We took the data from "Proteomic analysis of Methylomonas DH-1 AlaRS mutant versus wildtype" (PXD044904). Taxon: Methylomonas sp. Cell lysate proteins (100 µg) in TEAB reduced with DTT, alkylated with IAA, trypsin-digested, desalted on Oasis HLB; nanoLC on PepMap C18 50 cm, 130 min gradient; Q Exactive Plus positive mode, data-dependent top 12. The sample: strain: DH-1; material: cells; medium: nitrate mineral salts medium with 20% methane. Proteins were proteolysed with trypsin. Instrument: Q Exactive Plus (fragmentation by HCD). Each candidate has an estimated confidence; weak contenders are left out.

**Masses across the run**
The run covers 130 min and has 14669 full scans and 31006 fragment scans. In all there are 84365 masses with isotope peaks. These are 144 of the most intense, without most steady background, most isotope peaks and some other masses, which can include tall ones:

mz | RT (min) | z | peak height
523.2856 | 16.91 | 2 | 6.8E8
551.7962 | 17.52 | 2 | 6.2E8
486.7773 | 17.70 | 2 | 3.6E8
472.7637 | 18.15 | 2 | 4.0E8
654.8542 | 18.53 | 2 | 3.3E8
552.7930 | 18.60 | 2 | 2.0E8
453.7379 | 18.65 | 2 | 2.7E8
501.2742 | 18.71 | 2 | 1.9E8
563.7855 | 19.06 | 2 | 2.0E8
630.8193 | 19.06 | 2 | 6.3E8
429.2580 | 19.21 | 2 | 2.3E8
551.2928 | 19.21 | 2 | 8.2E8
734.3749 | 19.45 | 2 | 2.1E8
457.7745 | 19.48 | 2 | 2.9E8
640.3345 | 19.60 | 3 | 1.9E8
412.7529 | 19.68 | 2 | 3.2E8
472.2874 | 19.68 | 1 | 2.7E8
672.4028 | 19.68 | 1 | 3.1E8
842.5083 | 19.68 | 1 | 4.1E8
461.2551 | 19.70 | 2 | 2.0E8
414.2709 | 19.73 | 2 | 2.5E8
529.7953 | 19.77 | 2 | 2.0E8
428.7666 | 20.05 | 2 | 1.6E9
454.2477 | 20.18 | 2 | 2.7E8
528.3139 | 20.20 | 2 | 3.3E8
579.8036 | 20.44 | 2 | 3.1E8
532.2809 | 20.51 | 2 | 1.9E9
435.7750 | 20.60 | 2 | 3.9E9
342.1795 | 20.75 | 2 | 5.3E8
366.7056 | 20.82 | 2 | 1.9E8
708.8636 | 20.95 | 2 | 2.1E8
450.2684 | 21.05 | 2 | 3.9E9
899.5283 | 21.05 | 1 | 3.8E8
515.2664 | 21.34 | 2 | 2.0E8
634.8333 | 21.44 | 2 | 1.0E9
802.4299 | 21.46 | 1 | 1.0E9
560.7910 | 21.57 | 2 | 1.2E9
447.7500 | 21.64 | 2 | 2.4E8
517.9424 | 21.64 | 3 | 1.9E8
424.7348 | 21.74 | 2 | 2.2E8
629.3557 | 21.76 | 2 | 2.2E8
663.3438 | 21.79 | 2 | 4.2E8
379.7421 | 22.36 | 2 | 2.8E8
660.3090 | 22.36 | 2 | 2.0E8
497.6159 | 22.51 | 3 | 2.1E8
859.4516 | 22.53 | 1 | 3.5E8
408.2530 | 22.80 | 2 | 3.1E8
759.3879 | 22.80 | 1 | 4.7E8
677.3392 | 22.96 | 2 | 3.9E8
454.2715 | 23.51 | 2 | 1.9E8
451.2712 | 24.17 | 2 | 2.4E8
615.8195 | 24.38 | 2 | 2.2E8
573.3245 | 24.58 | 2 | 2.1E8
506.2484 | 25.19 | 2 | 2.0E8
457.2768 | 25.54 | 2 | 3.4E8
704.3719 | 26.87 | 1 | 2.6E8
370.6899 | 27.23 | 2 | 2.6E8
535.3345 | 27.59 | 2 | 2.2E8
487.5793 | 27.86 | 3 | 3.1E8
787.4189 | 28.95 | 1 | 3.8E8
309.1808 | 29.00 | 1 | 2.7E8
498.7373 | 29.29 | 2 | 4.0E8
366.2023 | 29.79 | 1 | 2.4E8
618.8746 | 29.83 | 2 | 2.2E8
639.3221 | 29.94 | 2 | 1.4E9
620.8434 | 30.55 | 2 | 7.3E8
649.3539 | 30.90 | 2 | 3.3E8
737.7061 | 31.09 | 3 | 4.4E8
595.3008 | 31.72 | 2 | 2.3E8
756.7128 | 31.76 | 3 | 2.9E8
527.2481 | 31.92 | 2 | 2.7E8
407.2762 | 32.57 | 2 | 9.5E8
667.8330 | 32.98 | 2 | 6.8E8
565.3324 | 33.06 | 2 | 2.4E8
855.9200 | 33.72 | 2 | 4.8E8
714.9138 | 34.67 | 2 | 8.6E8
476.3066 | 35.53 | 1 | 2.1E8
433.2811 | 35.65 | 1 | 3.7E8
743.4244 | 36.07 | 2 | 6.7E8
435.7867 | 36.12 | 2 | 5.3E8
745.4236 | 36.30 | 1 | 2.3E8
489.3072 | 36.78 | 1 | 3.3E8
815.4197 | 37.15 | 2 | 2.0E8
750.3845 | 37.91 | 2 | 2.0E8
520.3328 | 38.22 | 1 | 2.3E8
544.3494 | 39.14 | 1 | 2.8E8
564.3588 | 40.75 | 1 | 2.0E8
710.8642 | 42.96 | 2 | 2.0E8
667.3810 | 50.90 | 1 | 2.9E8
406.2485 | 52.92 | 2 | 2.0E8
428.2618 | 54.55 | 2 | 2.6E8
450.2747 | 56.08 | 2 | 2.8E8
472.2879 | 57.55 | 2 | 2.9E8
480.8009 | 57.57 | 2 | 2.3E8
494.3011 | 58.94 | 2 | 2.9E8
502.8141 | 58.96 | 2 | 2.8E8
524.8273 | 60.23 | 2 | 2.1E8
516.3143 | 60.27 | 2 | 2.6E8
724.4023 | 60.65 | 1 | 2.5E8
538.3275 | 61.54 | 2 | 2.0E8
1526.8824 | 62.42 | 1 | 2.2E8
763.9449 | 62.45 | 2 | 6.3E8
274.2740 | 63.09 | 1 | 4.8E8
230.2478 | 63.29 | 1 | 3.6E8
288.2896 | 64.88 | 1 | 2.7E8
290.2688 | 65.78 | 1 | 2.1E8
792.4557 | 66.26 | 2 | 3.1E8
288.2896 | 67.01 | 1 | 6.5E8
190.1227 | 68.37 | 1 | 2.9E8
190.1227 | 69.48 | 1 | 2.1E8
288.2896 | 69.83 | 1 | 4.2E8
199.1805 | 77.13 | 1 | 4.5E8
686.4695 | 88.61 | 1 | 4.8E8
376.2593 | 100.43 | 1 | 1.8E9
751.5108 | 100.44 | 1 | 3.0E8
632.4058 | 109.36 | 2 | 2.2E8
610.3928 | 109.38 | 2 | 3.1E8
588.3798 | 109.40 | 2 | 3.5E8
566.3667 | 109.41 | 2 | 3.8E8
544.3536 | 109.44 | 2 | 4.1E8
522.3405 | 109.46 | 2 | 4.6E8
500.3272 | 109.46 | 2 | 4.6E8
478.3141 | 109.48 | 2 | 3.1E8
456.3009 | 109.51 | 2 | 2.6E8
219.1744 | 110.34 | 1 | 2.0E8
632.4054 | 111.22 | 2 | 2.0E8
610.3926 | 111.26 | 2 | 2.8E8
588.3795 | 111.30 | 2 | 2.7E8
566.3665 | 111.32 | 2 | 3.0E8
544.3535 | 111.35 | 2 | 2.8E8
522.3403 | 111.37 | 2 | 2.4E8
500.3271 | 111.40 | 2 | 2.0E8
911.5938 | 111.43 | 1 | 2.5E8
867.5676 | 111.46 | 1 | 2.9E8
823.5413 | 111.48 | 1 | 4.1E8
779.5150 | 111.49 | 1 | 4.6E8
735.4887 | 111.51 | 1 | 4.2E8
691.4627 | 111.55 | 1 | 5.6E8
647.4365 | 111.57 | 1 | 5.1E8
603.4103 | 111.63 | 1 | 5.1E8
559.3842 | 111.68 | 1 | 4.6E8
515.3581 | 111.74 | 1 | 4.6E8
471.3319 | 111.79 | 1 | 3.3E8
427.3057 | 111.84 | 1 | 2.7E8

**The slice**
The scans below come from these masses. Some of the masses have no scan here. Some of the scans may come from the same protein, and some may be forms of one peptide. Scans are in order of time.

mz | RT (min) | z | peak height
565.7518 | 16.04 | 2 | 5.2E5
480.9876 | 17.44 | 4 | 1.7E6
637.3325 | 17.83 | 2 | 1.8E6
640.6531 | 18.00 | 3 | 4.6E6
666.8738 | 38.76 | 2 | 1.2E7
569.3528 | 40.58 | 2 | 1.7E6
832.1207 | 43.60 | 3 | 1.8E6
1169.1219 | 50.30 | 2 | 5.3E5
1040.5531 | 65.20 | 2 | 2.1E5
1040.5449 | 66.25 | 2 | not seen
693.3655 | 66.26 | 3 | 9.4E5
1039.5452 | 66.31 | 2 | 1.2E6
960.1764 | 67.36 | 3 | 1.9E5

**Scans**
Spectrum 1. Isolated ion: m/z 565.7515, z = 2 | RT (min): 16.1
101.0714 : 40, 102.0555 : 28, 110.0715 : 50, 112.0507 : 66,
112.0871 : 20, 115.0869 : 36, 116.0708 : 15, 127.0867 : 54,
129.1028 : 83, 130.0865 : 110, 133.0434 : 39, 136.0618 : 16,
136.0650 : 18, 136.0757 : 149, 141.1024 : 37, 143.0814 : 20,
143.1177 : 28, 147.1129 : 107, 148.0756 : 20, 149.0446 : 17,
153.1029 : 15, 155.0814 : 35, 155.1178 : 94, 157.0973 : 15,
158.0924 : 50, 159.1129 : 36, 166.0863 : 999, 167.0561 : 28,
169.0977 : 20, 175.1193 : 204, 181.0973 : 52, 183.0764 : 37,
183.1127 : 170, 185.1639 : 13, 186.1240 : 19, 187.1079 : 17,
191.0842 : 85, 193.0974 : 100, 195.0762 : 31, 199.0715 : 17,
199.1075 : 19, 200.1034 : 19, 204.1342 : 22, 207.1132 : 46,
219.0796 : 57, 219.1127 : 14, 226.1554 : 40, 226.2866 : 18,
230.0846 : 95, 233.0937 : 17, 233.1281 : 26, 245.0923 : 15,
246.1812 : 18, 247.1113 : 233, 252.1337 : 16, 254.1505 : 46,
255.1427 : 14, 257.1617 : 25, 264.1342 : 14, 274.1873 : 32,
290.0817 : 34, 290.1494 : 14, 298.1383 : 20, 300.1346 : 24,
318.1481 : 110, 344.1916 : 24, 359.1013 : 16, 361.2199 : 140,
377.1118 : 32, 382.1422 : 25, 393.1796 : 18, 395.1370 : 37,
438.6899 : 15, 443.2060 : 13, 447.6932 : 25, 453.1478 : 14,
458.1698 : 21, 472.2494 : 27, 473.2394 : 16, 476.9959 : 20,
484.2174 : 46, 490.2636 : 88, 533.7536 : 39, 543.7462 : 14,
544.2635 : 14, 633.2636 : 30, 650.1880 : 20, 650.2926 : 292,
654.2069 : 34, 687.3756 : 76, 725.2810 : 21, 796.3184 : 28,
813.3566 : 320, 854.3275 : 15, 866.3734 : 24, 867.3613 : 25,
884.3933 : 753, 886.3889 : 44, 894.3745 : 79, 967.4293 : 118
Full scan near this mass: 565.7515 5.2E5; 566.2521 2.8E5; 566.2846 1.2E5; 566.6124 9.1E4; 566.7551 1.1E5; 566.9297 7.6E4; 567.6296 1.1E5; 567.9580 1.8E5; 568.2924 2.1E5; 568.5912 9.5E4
Fragment assignments:
175.1193: y1
274.1873: y2
361.2199: y3
490.2636: y4
650.2926: y5
813.3566: y6
884.3933: y7
247.1113: b2
318.1481: b3
158.0924: y1-NH3
257.1617: y2-NH3
344.1916: y3-NH3
472.2494: y4-H2O
473.2394: y4-NH3
633.2636: y5-NH3
867.3613: y7-NH3
967.4293: y8-CH4SO
183.1127: b2-CH4SO
254.1505: b3-CH4SO
300.1346: b3-H2O
533.7536: prec-CH4SO++
159.1129: internal-SV-CO
169.0977: internal-SV-H2O
187.1079: internal-SV
191.0842: internal-M[Oxidation]A-CO
219.0796: internal-M[Oxidation]A
290.0817: internal-C[Carbamidomethyl]E
359.1013: internal-C[Carbamidomethyl]ES-H2O
377.1118: internal-C[Carbamidomethyl]ES
382.1422: internal-M[Oxidation]AY
395.1370: internal-AYC[Carbamidomethyl]
453.1478: internal-YC[Carbamidomethyl]E
102.0555: immonium E
112.0871: immonium R-NH3
133.0434: immonium C(cam)
136.0757: immonium Y
Proposed sequence: VM[Oxidation]AYC[Carbamidomethyl]ESVR (99%)

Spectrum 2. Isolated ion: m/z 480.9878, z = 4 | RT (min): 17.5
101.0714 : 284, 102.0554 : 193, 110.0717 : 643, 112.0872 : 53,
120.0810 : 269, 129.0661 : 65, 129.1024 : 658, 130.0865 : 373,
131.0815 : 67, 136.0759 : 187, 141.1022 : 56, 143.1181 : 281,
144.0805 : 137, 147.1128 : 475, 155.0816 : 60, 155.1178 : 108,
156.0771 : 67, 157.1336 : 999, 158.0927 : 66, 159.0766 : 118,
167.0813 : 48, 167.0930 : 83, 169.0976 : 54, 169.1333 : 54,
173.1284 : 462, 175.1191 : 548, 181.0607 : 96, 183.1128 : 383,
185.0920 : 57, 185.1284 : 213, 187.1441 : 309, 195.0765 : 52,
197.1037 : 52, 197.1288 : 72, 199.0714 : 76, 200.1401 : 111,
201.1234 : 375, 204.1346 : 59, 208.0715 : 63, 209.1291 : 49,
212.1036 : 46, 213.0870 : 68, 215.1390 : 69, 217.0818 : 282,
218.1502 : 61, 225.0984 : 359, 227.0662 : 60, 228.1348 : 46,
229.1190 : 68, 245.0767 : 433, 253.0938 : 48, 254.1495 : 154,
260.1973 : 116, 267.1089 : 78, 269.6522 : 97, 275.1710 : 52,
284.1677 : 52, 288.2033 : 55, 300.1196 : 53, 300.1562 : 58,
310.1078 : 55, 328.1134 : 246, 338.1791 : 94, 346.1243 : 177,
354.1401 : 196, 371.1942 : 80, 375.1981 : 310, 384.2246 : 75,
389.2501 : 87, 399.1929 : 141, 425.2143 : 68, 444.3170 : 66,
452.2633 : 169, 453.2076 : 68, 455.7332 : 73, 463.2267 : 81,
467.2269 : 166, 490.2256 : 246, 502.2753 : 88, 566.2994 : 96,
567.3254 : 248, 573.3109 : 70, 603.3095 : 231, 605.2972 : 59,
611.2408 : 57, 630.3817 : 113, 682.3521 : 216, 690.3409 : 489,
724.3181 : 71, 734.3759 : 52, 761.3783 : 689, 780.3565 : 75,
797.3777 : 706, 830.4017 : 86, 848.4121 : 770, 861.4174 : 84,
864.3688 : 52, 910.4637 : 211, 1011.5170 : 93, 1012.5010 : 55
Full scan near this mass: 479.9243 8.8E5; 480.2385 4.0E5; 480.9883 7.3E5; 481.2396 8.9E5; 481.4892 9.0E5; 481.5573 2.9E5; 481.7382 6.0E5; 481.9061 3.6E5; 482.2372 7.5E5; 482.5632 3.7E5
Fragment assignments:
147.1128: y1
260.1973: y2
187.1441: y3++
444.3170: y4
630.3817: y6
384.2246: y7++
201.1234: b2
338.1791: b3
467.2269: b4
566.2994: b5
129.1024: y1-H2O
130.0865: y1-NH3
605.2972: y11-H2O++
183.1128: b2-H2O
173.1284: a2
300.1562: internal-DAL
328.1134: internal-DET-H2O
346.1243: internal-DET
354.1401: internal-SHE
371.1942: internal-ADAL
453.2076: internal-SHEV
101.0714: immonium Q
102.0554: immonium E
110.0717: immonium H
Proposed sequence: ISHEVQDETN[Deamidated]HADALIK (70%); alternatively ISHEVQ[Deamidated]DETNHADALIK (20%)

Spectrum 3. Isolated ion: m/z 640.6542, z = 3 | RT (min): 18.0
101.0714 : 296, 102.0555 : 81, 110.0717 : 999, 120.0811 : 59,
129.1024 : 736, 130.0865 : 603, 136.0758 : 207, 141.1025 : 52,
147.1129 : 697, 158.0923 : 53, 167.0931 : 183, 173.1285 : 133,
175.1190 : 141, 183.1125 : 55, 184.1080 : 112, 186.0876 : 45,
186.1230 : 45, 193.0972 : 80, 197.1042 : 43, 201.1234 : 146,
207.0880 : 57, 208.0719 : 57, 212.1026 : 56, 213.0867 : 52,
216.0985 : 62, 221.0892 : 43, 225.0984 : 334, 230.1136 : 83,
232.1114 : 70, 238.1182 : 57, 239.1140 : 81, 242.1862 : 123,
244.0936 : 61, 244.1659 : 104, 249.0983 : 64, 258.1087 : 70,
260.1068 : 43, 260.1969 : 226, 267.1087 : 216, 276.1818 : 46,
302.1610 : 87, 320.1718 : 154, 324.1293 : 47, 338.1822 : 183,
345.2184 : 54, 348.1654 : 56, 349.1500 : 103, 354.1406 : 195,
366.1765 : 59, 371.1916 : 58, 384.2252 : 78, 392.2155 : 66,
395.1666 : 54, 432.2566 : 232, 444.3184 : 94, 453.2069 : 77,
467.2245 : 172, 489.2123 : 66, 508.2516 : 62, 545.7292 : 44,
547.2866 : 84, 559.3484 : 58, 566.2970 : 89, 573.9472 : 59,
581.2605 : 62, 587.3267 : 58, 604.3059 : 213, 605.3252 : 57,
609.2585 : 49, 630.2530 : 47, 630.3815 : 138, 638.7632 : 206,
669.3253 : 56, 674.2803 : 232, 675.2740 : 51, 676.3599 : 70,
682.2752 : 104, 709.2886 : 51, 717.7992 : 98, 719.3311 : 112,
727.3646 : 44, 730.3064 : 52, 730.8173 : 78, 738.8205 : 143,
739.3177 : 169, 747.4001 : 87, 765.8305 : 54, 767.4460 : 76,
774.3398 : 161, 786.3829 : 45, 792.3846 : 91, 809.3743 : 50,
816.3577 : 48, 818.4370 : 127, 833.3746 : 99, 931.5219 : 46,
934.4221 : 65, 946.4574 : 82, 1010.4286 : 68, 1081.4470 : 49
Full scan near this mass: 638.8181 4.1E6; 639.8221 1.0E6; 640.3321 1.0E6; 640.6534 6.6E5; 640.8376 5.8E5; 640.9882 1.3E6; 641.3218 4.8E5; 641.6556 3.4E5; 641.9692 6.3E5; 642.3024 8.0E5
Fragment assignments:
147.1129: y1
260.1969: y2
444.3184: y4
559.3484: y5
630.3815: y6
767.4460: y7
384.2252: y7++
727.3646: y13++
573.9472: y15+++
201.1234: b2
338.1822: b3
467.2245: b4
566.2970: b5
809.3743: b7
738.8205: b13++
774.3398: b14++
129.1024: y1-H2O
130.0865: y1-NH3
242.1862: y2-H2O
547.2866: y10-H2O++
669.3253: y12-NH3++
183.1125: b2-H2O
320.1718: b3-H2O
730.3064: b13-NH3++
765.8305: b14-NH3++
173.1285: a2
258.1087: internal-ADA
324.1293: internal-HAD
348.1654: internal-HEV-H2O
354.1406: internal-SHE
366.1765: internal-HEV
371.1916: internal-ADAL
395.1666: internal-HADA
453.2069: internal-SHEV
101.0714: immonium Q
102.0555: immonium E
110.0717: immonium H
739.3177: b13++ isotope
Proposed sequence: ISHEVQDETNHADALIK (99%)

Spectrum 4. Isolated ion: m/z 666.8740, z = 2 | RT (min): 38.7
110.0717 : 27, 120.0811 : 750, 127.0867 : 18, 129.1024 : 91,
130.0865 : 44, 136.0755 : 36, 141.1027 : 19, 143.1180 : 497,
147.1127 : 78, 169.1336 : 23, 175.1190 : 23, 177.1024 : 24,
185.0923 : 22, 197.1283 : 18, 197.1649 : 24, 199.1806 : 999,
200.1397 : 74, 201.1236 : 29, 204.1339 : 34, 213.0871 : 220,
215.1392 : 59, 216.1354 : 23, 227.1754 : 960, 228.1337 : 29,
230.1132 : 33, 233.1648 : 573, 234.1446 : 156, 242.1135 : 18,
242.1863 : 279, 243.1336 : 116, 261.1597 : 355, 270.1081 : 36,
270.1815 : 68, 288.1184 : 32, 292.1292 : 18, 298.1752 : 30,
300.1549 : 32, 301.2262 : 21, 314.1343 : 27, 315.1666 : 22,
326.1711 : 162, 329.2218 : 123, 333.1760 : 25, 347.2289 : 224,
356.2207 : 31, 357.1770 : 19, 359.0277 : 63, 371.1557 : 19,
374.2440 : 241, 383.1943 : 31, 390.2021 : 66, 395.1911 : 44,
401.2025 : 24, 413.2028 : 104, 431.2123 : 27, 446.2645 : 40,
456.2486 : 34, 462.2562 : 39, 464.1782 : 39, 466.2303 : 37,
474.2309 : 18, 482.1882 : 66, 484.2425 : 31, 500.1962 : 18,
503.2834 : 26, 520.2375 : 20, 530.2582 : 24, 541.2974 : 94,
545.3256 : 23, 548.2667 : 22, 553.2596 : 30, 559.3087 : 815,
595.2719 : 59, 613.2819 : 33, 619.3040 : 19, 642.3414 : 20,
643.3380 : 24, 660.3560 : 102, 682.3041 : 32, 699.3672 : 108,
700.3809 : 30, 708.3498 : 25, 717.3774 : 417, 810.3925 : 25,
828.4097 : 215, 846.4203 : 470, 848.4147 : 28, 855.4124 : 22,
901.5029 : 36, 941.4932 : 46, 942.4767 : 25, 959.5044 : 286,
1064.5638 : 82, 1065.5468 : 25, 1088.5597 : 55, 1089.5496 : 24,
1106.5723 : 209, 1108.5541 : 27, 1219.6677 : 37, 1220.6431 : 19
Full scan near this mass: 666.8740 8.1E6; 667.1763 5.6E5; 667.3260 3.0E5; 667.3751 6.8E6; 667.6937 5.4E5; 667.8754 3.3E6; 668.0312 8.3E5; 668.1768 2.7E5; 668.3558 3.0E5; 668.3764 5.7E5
Fragment assignments:
147.1127: y1
234.1446: y2
347.2289: y3
462.2562: y4
559.3087: y5
660.3560: y6
717.3774: y7
846.4203: y8
959.5044: y9
1106.5723: y10
1219.6677: y11
227.1754: b2
374.2440: b3
129.1024: y1-H2O
130.0865: y1-NH3
216.1354: y2-H2O
329.2218: y3-H2O
541.2974: y5-H2O
642.3414: y6-H2O
699.3672: y7-H2O
828.4097: y8-H2O
941.4932: y9-H2O
942.4767: y9-NH3
1088.5597: y10-H2O
1089.5496: y10-NH3
199.1806: a2
185.0923: internal-PD-CO
201.1236: internal-LS
213.0871: internal-PD
215.1392: internal-LE-CO
233.1648: internal-LF-CO
243.1336: internal-LE
261.1597: internal-LF
270.1081: internal-EGT-H2O
288.1184: internal-EGT
300.1549: internal-LEG
314.1343: internal-TPD
326.1711: internal-PDL
371.1557: internal-GTPD
390.2021: internal-FLE
401.2025: internal-LEGT
413.2028: internal-PDLS
503.2834: internal-LFLE
120.0811: immonium F
Proposed sequence: ILFLEGTPDLSK (99%)

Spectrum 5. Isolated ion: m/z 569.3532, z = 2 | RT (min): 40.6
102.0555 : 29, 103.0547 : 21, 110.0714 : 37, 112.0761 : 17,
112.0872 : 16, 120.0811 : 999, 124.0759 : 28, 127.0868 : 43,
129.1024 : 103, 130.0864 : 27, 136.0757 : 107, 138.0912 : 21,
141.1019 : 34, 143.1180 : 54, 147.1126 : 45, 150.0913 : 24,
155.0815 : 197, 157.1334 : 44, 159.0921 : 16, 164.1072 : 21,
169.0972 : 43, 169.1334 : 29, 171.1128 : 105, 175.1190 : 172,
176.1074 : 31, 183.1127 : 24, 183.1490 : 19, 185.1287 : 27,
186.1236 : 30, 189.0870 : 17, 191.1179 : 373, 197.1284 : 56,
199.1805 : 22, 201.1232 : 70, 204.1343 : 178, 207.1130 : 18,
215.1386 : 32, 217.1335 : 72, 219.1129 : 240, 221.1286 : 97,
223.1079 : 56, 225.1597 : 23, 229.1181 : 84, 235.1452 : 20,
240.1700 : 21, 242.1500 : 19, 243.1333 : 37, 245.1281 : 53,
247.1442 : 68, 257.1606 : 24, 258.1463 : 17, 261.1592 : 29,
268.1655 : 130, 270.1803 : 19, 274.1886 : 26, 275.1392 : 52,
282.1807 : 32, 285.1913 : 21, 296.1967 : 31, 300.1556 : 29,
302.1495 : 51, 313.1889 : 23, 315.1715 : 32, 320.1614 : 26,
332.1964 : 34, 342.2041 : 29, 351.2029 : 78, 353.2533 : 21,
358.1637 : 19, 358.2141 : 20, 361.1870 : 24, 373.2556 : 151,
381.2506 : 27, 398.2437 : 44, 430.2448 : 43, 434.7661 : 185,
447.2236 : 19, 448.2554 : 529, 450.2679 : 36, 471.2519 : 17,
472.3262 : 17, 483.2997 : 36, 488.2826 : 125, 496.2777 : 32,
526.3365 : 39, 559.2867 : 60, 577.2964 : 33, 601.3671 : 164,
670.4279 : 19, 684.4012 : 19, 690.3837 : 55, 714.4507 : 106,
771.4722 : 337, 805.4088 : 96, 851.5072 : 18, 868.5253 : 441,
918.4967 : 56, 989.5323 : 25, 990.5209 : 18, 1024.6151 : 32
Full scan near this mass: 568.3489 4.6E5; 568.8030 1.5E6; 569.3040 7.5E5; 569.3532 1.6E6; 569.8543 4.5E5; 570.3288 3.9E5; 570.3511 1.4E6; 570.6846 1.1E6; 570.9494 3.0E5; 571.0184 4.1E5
Fragment assignments:
175.1190: y1
274.1886: y2
373.2556: y3
488.2826: y4
601.3671: y5
714.4507: y6
771.4722: y7
868.5253: y8
434.7661: y8++
1024.6151: y10
171.1128: b2
270.1803: b3
257.1606: y2-NH3
471.2519: y4-NH3
143.1180: a2
268.1655: internal-PGL
342.2041: internal-LLD
381.2506: internal-PGLL
496.2777: internal-PGLLD
112.0872: immonium R-NH3
Proposed sequence: LGVPGLLDVVR (99%)
Probable second peptide in the scan: FALDLEPFGK (2+), giving y1 147.1126, y2 204.1343, b2 219.1129, b3 332.1964, y3 351.2029, b4 447.2236, y4 448.2554, y5 577.2964, y6 690.3837, y7 805.4088, y8 918.4967, y9 989.5323

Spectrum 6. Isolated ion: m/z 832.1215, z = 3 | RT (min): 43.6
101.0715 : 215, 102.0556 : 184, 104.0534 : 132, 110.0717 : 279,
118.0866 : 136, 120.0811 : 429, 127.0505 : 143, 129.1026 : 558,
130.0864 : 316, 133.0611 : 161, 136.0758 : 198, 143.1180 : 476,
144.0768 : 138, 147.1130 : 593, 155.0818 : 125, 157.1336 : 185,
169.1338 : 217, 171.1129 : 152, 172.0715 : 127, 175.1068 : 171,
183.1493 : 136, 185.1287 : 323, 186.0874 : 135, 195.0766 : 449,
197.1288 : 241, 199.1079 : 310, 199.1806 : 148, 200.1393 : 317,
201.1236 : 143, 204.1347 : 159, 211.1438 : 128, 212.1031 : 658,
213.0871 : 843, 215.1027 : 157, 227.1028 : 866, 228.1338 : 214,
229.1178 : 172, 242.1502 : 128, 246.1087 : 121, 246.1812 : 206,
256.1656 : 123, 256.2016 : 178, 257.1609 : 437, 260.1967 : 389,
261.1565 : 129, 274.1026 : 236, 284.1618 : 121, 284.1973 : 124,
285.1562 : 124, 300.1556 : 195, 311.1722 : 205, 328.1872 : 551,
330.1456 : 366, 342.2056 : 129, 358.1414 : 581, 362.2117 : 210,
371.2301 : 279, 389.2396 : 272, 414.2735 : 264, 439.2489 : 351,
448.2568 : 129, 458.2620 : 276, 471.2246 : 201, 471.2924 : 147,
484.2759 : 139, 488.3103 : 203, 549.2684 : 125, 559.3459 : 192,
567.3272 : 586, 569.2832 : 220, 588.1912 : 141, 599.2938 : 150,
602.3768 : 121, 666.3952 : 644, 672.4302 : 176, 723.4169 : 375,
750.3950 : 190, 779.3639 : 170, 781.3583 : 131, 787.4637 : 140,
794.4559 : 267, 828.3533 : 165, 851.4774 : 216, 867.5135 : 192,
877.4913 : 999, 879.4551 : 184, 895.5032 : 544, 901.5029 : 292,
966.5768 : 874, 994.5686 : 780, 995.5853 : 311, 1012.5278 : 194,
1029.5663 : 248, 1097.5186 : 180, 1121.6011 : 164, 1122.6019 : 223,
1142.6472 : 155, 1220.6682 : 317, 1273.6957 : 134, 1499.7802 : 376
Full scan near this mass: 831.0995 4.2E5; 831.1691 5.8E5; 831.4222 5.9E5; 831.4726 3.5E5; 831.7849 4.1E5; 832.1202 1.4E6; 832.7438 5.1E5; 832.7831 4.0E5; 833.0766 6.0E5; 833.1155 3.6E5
Fragment assignments:
147.1130: y1
260.1967: y2
389.2396: y3
488.3103: y4
559.3459: y5
672.4302: y6
787.4637: y7
901.5029: y8
1029.5663: y9
1142.6472: y10
1273.6957: y11
1499.7802: y13
750.3950: y13++
567.3272: b5
666.3952: b6
723.4169: b7
362.2117: b7++
794.4559: b8
895.5032: b9
448.2568: b9++
994.5686: b10
1220.6682: b12
129.1026: y1-H2O
130.0864: y1-NH3
371.2301: y3-H2O
1012.5278: y9-NH3
877.4913: b9-H2O
439.2489: b9-H2O++
867.5135: a9
966.5768: a10
228.1338: internal-AVG
284.1973: internal-LAV
300.1556: internal-DLA
342.2056: internal-VEL
358.1414: internal-PEM
471.2246: internal-LQND
101.0715: immonium Q
102.0556: immonium E
104.0534: immonium M
Proposed sequence: REPLAVGATVPEMLQNDLAVELK at M+1 (99%)

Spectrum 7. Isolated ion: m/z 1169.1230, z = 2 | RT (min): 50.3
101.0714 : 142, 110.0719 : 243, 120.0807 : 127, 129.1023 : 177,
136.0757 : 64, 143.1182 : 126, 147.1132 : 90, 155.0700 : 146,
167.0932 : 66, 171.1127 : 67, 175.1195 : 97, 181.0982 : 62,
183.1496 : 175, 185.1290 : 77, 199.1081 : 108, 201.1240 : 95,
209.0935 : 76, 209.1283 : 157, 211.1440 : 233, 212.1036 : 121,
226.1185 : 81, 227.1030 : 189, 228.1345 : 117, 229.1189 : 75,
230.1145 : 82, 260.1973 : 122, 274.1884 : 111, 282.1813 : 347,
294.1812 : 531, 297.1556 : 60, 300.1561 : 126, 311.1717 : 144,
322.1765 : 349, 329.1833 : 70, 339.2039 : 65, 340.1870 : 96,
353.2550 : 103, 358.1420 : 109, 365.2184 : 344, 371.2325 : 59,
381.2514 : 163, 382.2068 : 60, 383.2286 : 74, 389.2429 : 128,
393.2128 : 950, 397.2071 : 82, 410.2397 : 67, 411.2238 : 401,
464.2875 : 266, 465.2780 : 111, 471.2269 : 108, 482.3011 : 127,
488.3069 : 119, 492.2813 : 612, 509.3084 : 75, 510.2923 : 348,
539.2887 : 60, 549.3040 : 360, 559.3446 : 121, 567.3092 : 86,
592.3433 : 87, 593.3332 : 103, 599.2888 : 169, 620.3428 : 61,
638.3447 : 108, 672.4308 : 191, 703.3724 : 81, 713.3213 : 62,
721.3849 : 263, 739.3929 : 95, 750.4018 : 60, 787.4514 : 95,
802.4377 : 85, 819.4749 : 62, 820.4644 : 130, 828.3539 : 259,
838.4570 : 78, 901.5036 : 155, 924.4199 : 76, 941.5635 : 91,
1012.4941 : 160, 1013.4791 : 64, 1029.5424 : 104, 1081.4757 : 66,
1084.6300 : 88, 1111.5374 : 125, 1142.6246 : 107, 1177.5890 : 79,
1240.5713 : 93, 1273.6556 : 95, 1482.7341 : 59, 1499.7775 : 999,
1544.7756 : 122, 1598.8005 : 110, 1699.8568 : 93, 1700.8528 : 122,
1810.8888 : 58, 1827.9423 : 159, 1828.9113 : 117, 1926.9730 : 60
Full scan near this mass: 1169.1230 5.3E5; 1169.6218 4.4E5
Fragment assignments:
147.1132: y1
260.1973: y2
389.2429: y3
488.3069: y4
559.3446: y5
672.4308: y6
787.4514: y7
901.5036: y8
1029.5424: y9
1142.6246: y10
1499.7775: y13
750.4018: y13++
1827.9423: y17
227.1030: b2
340.1870: b3
411.2238: b4
510.2923: b5
567.3092: b6
638.3447: b7
739.3929: b8
838.4570: b9
129.1023: y1-H2O
371.2325: y3-H2O
1482.7341: y13-NH3
209.0935: b2-H2O
322.1765: b3-H2O
393.2128: b4-H2O
492.2813: b5-H2O
549.3040: b6-H2O
620.3428: b7-H2O
721.3849: b8-H2O
820.4644: b9-H2O
1177.5890: b12-H2O
199.1081: a2
383.2286: a4
482.3011: a5
143.1182: internal-AV-CO
171.1127: internal-AV
183.1496: internal-PL-CO
185.1290: internal-LA
201.1240: internal-TV
211.1440: internal-PL
212.1036: internal-GAT-H2O
228.1345: internal-AVG
229.1189: internal-DL
230.1145: internal-GAT
282.1813: internal-PLA
300.1561: internal-DLA
329.1833: internal-VGAT
358.1420: internal-PEM
381.2514: internal-PLAV
471.2269: internal-PEML
509.3084: internal-PLAVGA
599.2888: internal-PEMLQ
101.0714: immonium Q
Proposed sequence: EPLAVGATVPEMLQNDLAVELK (99%)

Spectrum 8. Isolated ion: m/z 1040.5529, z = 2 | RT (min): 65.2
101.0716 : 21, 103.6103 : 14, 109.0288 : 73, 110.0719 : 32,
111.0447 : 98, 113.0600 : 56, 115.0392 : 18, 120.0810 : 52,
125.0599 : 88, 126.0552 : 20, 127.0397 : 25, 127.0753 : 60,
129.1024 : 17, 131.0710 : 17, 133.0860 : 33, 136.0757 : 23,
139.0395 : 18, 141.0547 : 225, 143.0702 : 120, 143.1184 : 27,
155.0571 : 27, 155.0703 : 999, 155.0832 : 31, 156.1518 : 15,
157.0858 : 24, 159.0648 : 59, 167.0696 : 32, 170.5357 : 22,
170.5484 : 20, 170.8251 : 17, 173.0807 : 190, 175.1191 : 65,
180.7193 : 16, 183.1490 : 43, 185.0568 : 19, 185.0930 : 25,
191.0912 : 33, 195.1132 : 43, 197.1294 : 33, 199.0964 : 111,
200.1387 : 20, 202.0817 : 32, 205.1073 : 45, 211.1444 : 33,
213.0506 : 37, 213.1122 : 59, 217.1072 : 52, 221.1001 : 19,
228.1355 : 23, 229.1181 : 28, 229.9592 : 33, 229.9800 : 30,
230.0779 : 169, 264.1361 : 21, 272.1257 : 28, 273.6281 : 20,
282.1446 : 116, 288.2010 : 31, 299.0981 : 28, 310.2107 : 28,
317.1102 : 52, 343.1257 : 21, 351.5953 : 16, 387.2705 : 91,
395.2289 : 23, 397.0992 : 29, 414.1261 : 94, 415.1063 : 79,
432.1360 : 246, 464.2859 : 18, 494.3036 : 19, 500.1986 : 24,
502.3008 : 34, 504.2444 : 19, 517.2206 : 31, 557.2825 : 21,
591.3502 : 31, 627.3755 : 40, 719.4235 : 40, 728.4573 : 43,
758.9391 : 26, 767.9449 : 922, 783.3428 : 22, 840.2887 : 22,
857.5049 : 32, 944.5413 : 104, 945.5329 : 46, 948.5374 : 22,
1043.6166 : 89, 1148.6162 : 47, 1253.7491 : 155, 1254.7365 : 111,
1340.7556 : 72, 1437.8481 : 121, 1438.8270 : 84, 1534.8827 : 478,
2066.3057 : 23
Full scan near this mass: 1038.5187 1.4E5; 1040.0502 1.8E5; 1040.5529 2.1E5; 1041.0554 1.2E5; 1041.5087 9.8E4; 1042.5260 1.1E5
Fragment assignments: -
Proposed sequence: unassigned

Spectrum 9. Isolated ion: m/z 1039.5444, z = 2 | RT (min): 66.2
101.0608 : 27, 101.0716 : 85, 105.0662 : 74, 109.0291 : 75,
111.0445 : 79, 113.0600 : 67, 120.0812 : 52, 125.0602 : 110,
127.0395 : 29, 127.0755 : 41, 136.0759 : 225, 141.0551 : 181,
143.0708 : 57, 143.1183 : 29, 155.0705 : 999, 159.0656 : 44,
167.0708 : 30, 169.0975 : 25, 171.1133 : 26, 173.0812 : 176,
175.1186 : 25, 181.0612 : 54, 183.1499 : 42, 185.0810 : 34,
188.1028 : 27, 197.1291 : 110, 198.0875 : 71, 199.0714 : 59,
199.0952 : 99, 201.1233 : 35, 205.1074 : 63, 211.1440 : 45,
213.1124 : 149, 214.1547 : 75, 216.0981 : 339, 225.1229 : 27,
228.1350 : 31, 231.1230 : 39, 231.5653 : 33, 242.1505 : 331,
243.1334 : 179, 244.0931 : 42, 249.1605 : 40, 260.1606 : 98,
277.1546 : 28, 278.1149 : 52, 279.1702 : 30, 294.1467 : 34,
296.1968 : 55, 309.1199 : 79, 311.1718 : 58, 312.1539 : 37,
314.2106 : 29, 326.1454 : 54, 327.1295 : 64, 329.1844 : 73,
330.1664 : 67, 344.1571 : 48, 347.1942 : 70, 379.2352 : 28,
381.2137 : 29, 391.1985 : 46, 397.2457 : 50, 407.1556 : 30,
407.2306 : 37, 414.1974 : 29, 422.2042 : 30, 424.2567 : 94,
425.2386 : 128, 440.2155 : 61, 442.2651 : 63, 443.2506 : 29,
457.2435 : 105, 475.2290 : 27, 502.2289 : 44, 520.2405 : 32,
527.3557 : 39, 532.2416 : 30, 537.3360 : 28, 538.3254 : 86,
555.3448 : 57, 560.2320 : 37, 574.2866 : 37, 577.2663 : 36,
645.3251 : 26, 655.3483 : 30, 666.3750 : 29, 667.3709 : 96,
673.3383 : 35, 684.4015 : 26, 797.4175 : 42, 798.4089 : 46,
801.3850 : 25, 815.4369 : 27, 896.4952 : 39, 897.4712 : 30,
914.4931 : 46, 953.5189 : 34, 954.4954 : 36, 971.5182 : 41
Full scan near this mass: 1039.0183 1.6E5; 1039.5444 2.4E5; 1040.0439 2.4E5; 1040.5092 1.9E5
Fragment assignments:
260.1606: y2
347.1942: y3
242.1505: b2
329.1844: b3
442.2651: b4
555.3448: b5
684.4015: b6
815.4369: b7
914.4931: b8
971.5182: b9
243.1334: y2-NH3
330.1664: y3-NH3
457.2435: y4-H2O
225.1229: b2-NH3
311.1718: b3-H2O
312.1539: b3-NH3
424.2567: b4-H2O
425.2386: b4-NH3
537.3360: b5-H2O
538.3254: b5-NH3
666.3750: b6-H2O
667.3709: b6-NH3
797.4175: b7-H2O
798.4089: b7-NH3
896.4952: b8-H2O
897.4712: b8-NH3
953.5189: b9-H2O
954.4954: b9-NH3
101.0716: a1
214.1547: a2
527.3557: a5
296.1968: internal-LSL-H2O
314.2106: internal-LSL
326.1454: internal-QSQ-H2O
344.1571: internal-QSQ
391.1985: internal-NYL
407.1556: internal-ENY
414.1974: internal-GLEN
443.2506: internal-SLIE
520.2405: internal-LENY
136.0759: immonium Y
Proposed sequence: QLSLIEMVGLENYLQSQI (99%)

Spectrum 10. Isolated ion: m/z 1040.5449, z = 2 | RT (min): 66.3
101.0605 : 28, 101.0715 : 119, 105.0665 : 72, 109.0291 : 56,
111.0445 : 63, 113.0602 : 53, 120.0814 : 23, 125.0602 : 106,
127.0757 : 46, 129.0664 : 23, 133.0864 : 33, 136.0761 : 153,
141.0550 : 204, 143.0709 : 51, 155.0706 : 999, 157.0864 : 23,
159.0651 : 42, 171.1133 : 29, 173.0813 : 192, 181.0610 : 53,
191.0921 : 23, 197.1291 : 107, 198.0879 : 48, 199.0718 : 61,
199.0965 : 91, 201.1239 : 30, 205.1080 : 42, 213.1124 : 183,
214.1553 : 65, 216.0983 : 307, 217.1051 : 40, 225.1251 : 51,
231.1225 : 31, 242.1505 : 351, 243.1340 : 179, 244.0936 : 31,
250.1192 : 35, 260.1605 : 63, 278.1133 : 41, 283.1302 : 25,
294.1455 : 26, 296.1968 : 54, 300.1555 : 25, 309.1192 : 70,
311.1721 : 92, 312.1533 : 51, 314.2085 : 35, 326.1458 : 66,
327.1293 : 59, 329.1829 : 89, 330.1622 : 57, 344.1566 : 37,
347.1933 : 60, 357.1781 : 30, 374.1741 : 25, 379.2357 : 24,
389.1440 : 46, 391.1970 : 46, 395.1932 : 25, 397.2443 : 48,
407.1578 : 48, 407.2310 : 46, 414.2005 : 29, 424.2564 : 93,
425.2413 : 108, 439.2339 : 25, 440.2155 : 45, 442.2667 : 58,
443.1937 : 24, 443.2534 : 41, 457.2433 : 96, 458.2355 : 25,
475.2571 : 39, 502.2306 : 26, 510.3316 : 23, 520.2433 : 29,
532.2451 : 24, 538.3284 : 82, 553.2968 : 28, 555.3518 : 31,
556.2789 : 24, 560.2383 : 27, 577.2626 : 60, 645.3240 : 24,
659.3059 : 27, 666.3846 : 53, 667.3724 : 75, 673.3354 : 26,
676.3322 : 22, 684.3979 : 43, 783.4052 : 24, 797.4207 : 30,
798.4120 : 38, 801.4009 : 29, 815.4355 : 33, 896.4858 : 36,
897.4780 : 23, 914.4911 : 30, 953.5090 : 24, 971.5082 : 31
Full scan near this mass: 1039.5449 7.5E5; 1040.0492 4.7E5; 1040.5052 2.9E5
Fragment assignments:
260.1605: y2
347.1933: y3
475.2571: y4
242.1505: b2
329.1829: b3
442.2667: b4
555.3518: b5
684.3979: b6
815.4355: b7
243.1340: y2-NH3
457.2433: y4-H2O
225.1251: b2-NH3
311.1721: b3-H2O
312.1533: b3-NH3
424.2564: b4-H2O
425.2413: b4-NH3
538.3284: b5-NH3
666.3846: b6-H2O
667.3724: b6-NH3
797.4207: b7-H2O
798.4120: b7-NH3
896.4858: b8-H2O
897.4780: b8-NH3
953.5090: b9-H2O
101.0715: a1
214.1553: a2
296.1968: internal-LSL-H2O
300.1555: internal-GLE
314.2085: internal-LSL
326.1458: internal-QSQ-H2O
344.1566: internal-QSQ
357.1781: internal-LEN
374.1741: internal-IEM
389.1440: internal-ENY-H2O
391.1970: internal-NYL
407.1578: internal-ENY
414.2005: internal-GLEN
443.2534: internal-SLIE
520.2433: internal-LENY
136.0761: immonium Y
Proposed sequence: QLSLIEMVGLENYLQSQI at M+2 (80%); alternatively QLSLIEMVGLEN[Deamidated]YLQSQI at M+1 (15%)
The extra dalton could be deamidation or an isotope peak.

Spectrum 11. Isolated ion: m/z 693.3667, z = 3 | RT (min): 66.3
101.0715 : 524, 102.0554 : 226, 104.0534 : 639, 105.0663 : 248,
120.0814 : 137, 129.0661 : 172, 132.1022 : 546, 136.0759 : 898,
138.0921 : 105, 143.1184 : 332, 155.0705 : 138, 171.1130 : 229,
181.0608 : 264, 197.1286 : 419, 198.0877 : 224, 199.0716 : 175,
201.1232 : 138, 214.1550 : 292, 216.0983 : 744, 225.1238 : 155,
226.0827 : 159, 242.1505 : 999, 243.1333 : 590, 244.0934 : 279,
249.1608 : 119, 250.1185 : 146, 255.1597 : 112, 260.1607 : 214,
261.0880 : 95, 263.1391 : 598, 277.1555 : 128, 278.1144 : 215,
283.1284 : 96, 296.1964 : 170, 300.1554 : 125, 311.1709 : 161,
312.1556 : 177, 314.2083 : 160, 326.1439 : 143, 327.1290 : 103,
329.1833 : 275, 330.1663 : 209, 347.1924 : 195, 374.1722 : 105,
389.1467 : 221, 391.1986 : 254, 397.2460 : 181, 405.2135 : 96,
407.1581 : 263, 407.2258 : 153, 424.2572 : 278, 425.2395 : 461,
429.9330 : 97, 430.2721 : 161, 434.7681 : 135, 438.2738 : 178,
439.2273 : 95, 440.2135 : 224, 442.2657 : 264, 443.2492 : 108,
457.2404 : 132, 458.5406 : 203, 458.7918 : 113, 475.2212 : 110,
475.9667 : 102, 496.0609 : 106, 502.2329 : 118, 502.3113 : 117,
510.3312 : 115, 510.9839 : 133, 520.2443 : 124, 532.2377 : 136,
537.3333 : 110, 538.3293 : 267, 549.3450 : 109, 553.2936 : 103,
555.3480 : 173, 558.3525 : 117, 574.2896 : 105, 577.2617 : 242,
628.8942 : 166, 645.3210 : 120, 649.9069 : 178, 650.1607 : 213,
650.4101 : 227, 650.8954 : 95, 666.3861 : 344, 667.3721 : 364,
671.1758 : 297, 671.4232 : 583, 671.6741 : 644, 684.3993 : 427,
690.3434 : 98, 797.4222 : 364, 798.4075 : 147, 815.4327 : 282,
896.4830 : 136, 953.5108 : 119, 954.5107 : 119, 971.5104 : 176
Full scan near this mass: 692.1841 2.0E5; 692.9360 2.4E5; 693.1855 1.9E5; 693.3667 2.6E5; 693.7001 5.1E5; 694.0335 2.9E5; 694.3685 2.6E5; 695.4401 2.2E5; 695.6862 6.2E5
Same neutral mass as scan 9, at another charge and at about the same time. Shared peaks include that scan's b2, b3, b4, b5, b6, b7, y2 and y3.
Fragment assignments:
132.1022: y1
260.1607: y2
347.1924: y3
242.1505: b2
329.1833: b3
442.2657: b4
555.3480: b5
684.3993: b6
815.4327: b7
243.1333: y2-NH3
330.1663: y3-NH3
457.2404: y4-H2O
225.1238: b2-NH3
311.1709: b3-H2O
312.1556: b3-NH3
424.2572: b4-H2O
425.2395: b4-NH3
537.3333: b5-H2O
538.3293: b5-NH3
666.3861: b6-H2O
667.3721: b6-NH3
797.4222: b7-H2O
798.4075: b7-NH3
896.4830: b8-H2O
953.5108: b9-H2O
101.0715: a1
214.1550: a2
143.1184: internal-GL-CO
171.1130: internal-GL
198.0877: internal-QS-H2O
201.1232: internal-LS
216.0983: internal-QS
226.0827: internal-EN-H2O
244.0934: internal-EN
249.1608: internal-YL-CO
250.1185: internal-NY-CO
261.0880: internal-EM
277.1555: internal-YL
278.1144: internal-NY
296.1964: internal-LSL-H2O
300.1554: internal-GLE
314.2083: internal-LSL
374.1722: internal-IEM
389.1467: internal-ENY-H2O
391.1986: internal-NYL
405.2135: internal-YLQ
407.1581: internal-ENY
443.2492: internal-SLIE
520.2443: internal-LENY
102.0554: immonium E
104.0534: immonium M
136.0759: immonium Y
954.5107: b9-H2O isotope
Proposed sequence: QLSLIEMVGLENYLQSQI (99%)

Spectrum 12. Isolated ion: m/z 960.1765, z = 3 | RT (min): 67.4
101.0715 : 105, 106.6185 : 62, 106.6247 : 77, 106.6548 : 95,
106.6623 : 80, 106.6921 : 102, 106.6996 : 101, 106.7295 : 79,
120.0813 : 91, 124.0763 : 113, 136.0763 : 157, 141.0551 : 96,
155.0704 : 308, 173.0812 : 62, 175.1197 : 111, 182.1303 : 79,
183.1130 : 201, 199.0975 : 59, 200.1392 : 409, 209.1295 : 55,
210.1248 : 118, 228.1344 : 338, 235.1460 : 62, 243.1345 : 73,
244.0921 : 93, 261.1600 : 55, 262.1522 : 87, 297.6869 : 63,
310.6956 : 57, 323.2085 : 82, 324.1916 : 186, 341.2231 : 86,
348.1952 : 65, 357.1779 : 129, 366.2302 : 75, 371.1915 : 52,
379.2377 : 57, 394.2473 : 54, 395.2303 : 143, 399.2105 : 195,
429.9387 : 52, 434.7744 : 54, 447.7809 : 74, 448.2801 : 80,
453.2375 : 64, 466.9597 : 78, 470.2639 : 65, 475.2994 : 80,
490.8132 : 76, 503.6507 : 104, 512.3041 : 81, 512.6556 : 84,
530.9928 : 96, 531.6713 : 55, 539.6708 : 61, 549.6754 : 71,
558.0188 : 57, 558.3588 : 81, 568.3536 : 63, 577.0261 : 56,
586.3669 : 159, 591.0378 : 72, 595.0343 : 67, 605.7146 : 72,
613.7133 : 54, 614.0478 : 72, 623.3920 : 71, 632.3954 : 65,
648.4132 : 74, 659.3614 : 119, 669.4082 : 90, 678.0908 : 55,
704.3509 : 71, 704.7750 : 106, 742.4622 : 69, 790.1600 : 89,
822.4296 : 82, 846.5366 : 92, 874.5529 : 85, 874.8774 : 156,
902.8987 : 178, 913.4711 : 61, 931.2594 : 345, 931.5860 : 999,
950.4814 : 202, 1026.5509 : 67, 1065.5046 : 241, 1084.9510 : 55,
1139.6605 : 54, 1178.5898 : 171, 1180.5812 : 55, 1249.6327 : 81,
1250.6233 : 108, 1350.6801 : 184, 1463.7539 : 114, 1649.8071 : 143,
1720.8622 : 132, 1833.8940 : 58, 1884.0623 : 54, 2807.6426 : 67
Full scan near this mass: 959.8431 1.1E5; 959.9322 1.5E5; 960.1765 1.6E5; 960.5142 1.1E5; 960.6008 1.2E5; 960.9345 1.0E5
Fragment assignments:
175.1197: y1
262.1522: y2
399.2105: y3
512.3041: y4
659.3614: y5
822.4296: y6
950.4814: y7
1065.5046: y8
1178.5898: y9
1249.6327: y10
1350.6801: y11
1463.7539: y12
1649.8071: y14
1720.8622: y15
228.1344: b2
341.2231: b3
210.1248: b2-H2O
323.2085: b3-H2O
324.1916: b3-NH3
394.2473: b4-H2O
395.2303: b4-NH3
913.4711: b8-H2O
1026.5509: b9-H2O
1139.6605: b10-H2O
101.0715: a1
200.1392: a2
357.1779: internal-LNE
371.1915: internal-LAGE
470.2639: internal-LNEL
120.0813: immonium F
136.0763: immonium Y
Proposed sequence: QVIAYLNELLAGELTAIDQYFIHSR at M+1 (99%)

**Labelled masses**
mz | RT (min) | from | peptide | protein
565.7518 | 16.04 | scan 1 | VM[Oxidation]AYC[Carbamidomethyl]ESVR | Bacterioferritin (A0A177NRT3)
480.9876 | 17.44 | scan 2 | ISHEVQDETN[Deamidated]HADALIK (uncertain) | Bacterioferritin (A0A177NRT3)
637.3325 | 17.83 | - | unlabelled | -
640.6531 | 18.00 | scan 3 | ISHEVQDETNHADALIK | Bacterioferritin (A0A177NRT3)
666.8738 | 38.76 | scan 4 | ILFLEGTPDLSK | Bacterioferritin (A0A177NRT3)
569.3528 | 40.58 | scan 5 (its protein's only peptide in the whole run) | LGVPGLLDVVR | DUF403 domain-containing protein (A0AA91DFL1) (rests on one peptide)
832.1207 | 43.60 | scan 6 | REPLAVGATVPEMLQNDLAVELK at M+1 | Bacterioferritin (A0A177NRT3)
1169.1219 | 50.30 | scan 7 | EPLAVGATVPEMLQNDLAVELK | Bacterioferritin (A0A177NRT3)
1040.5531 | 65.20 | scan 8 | unlabelled | -
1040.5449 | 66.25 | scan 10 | QLSLIEMVGLENYLQSQI at M+2 (uncertain) | Bacterioferritin (A0A177NRT3)
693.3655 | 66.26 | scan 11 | QLSLIEMVGLENYLQSQI | Bacterioferritin (A0A177NRT3)
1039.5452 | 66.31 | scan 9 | QLSLIEMVGLENYLQSQI | Bacterioferritin (A0A177NRT3)
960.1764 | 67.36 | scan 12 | QVIAYLNELLAGELTAIDQYFIHSR at M+1 | Bacterioferritin (A0A177NRT3)

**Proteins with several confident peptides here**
- Scans 1, 2, 3, 4, 6, 7, 9, 10, 11 and 12: 7 peptides of Bacterioferritin (A1356_03485, A0A177NRT3, Methylomonas koyamae). These scans cover residues 6-30, 44-60, 62-96, 104-112 and 138-155 of its 155 residues.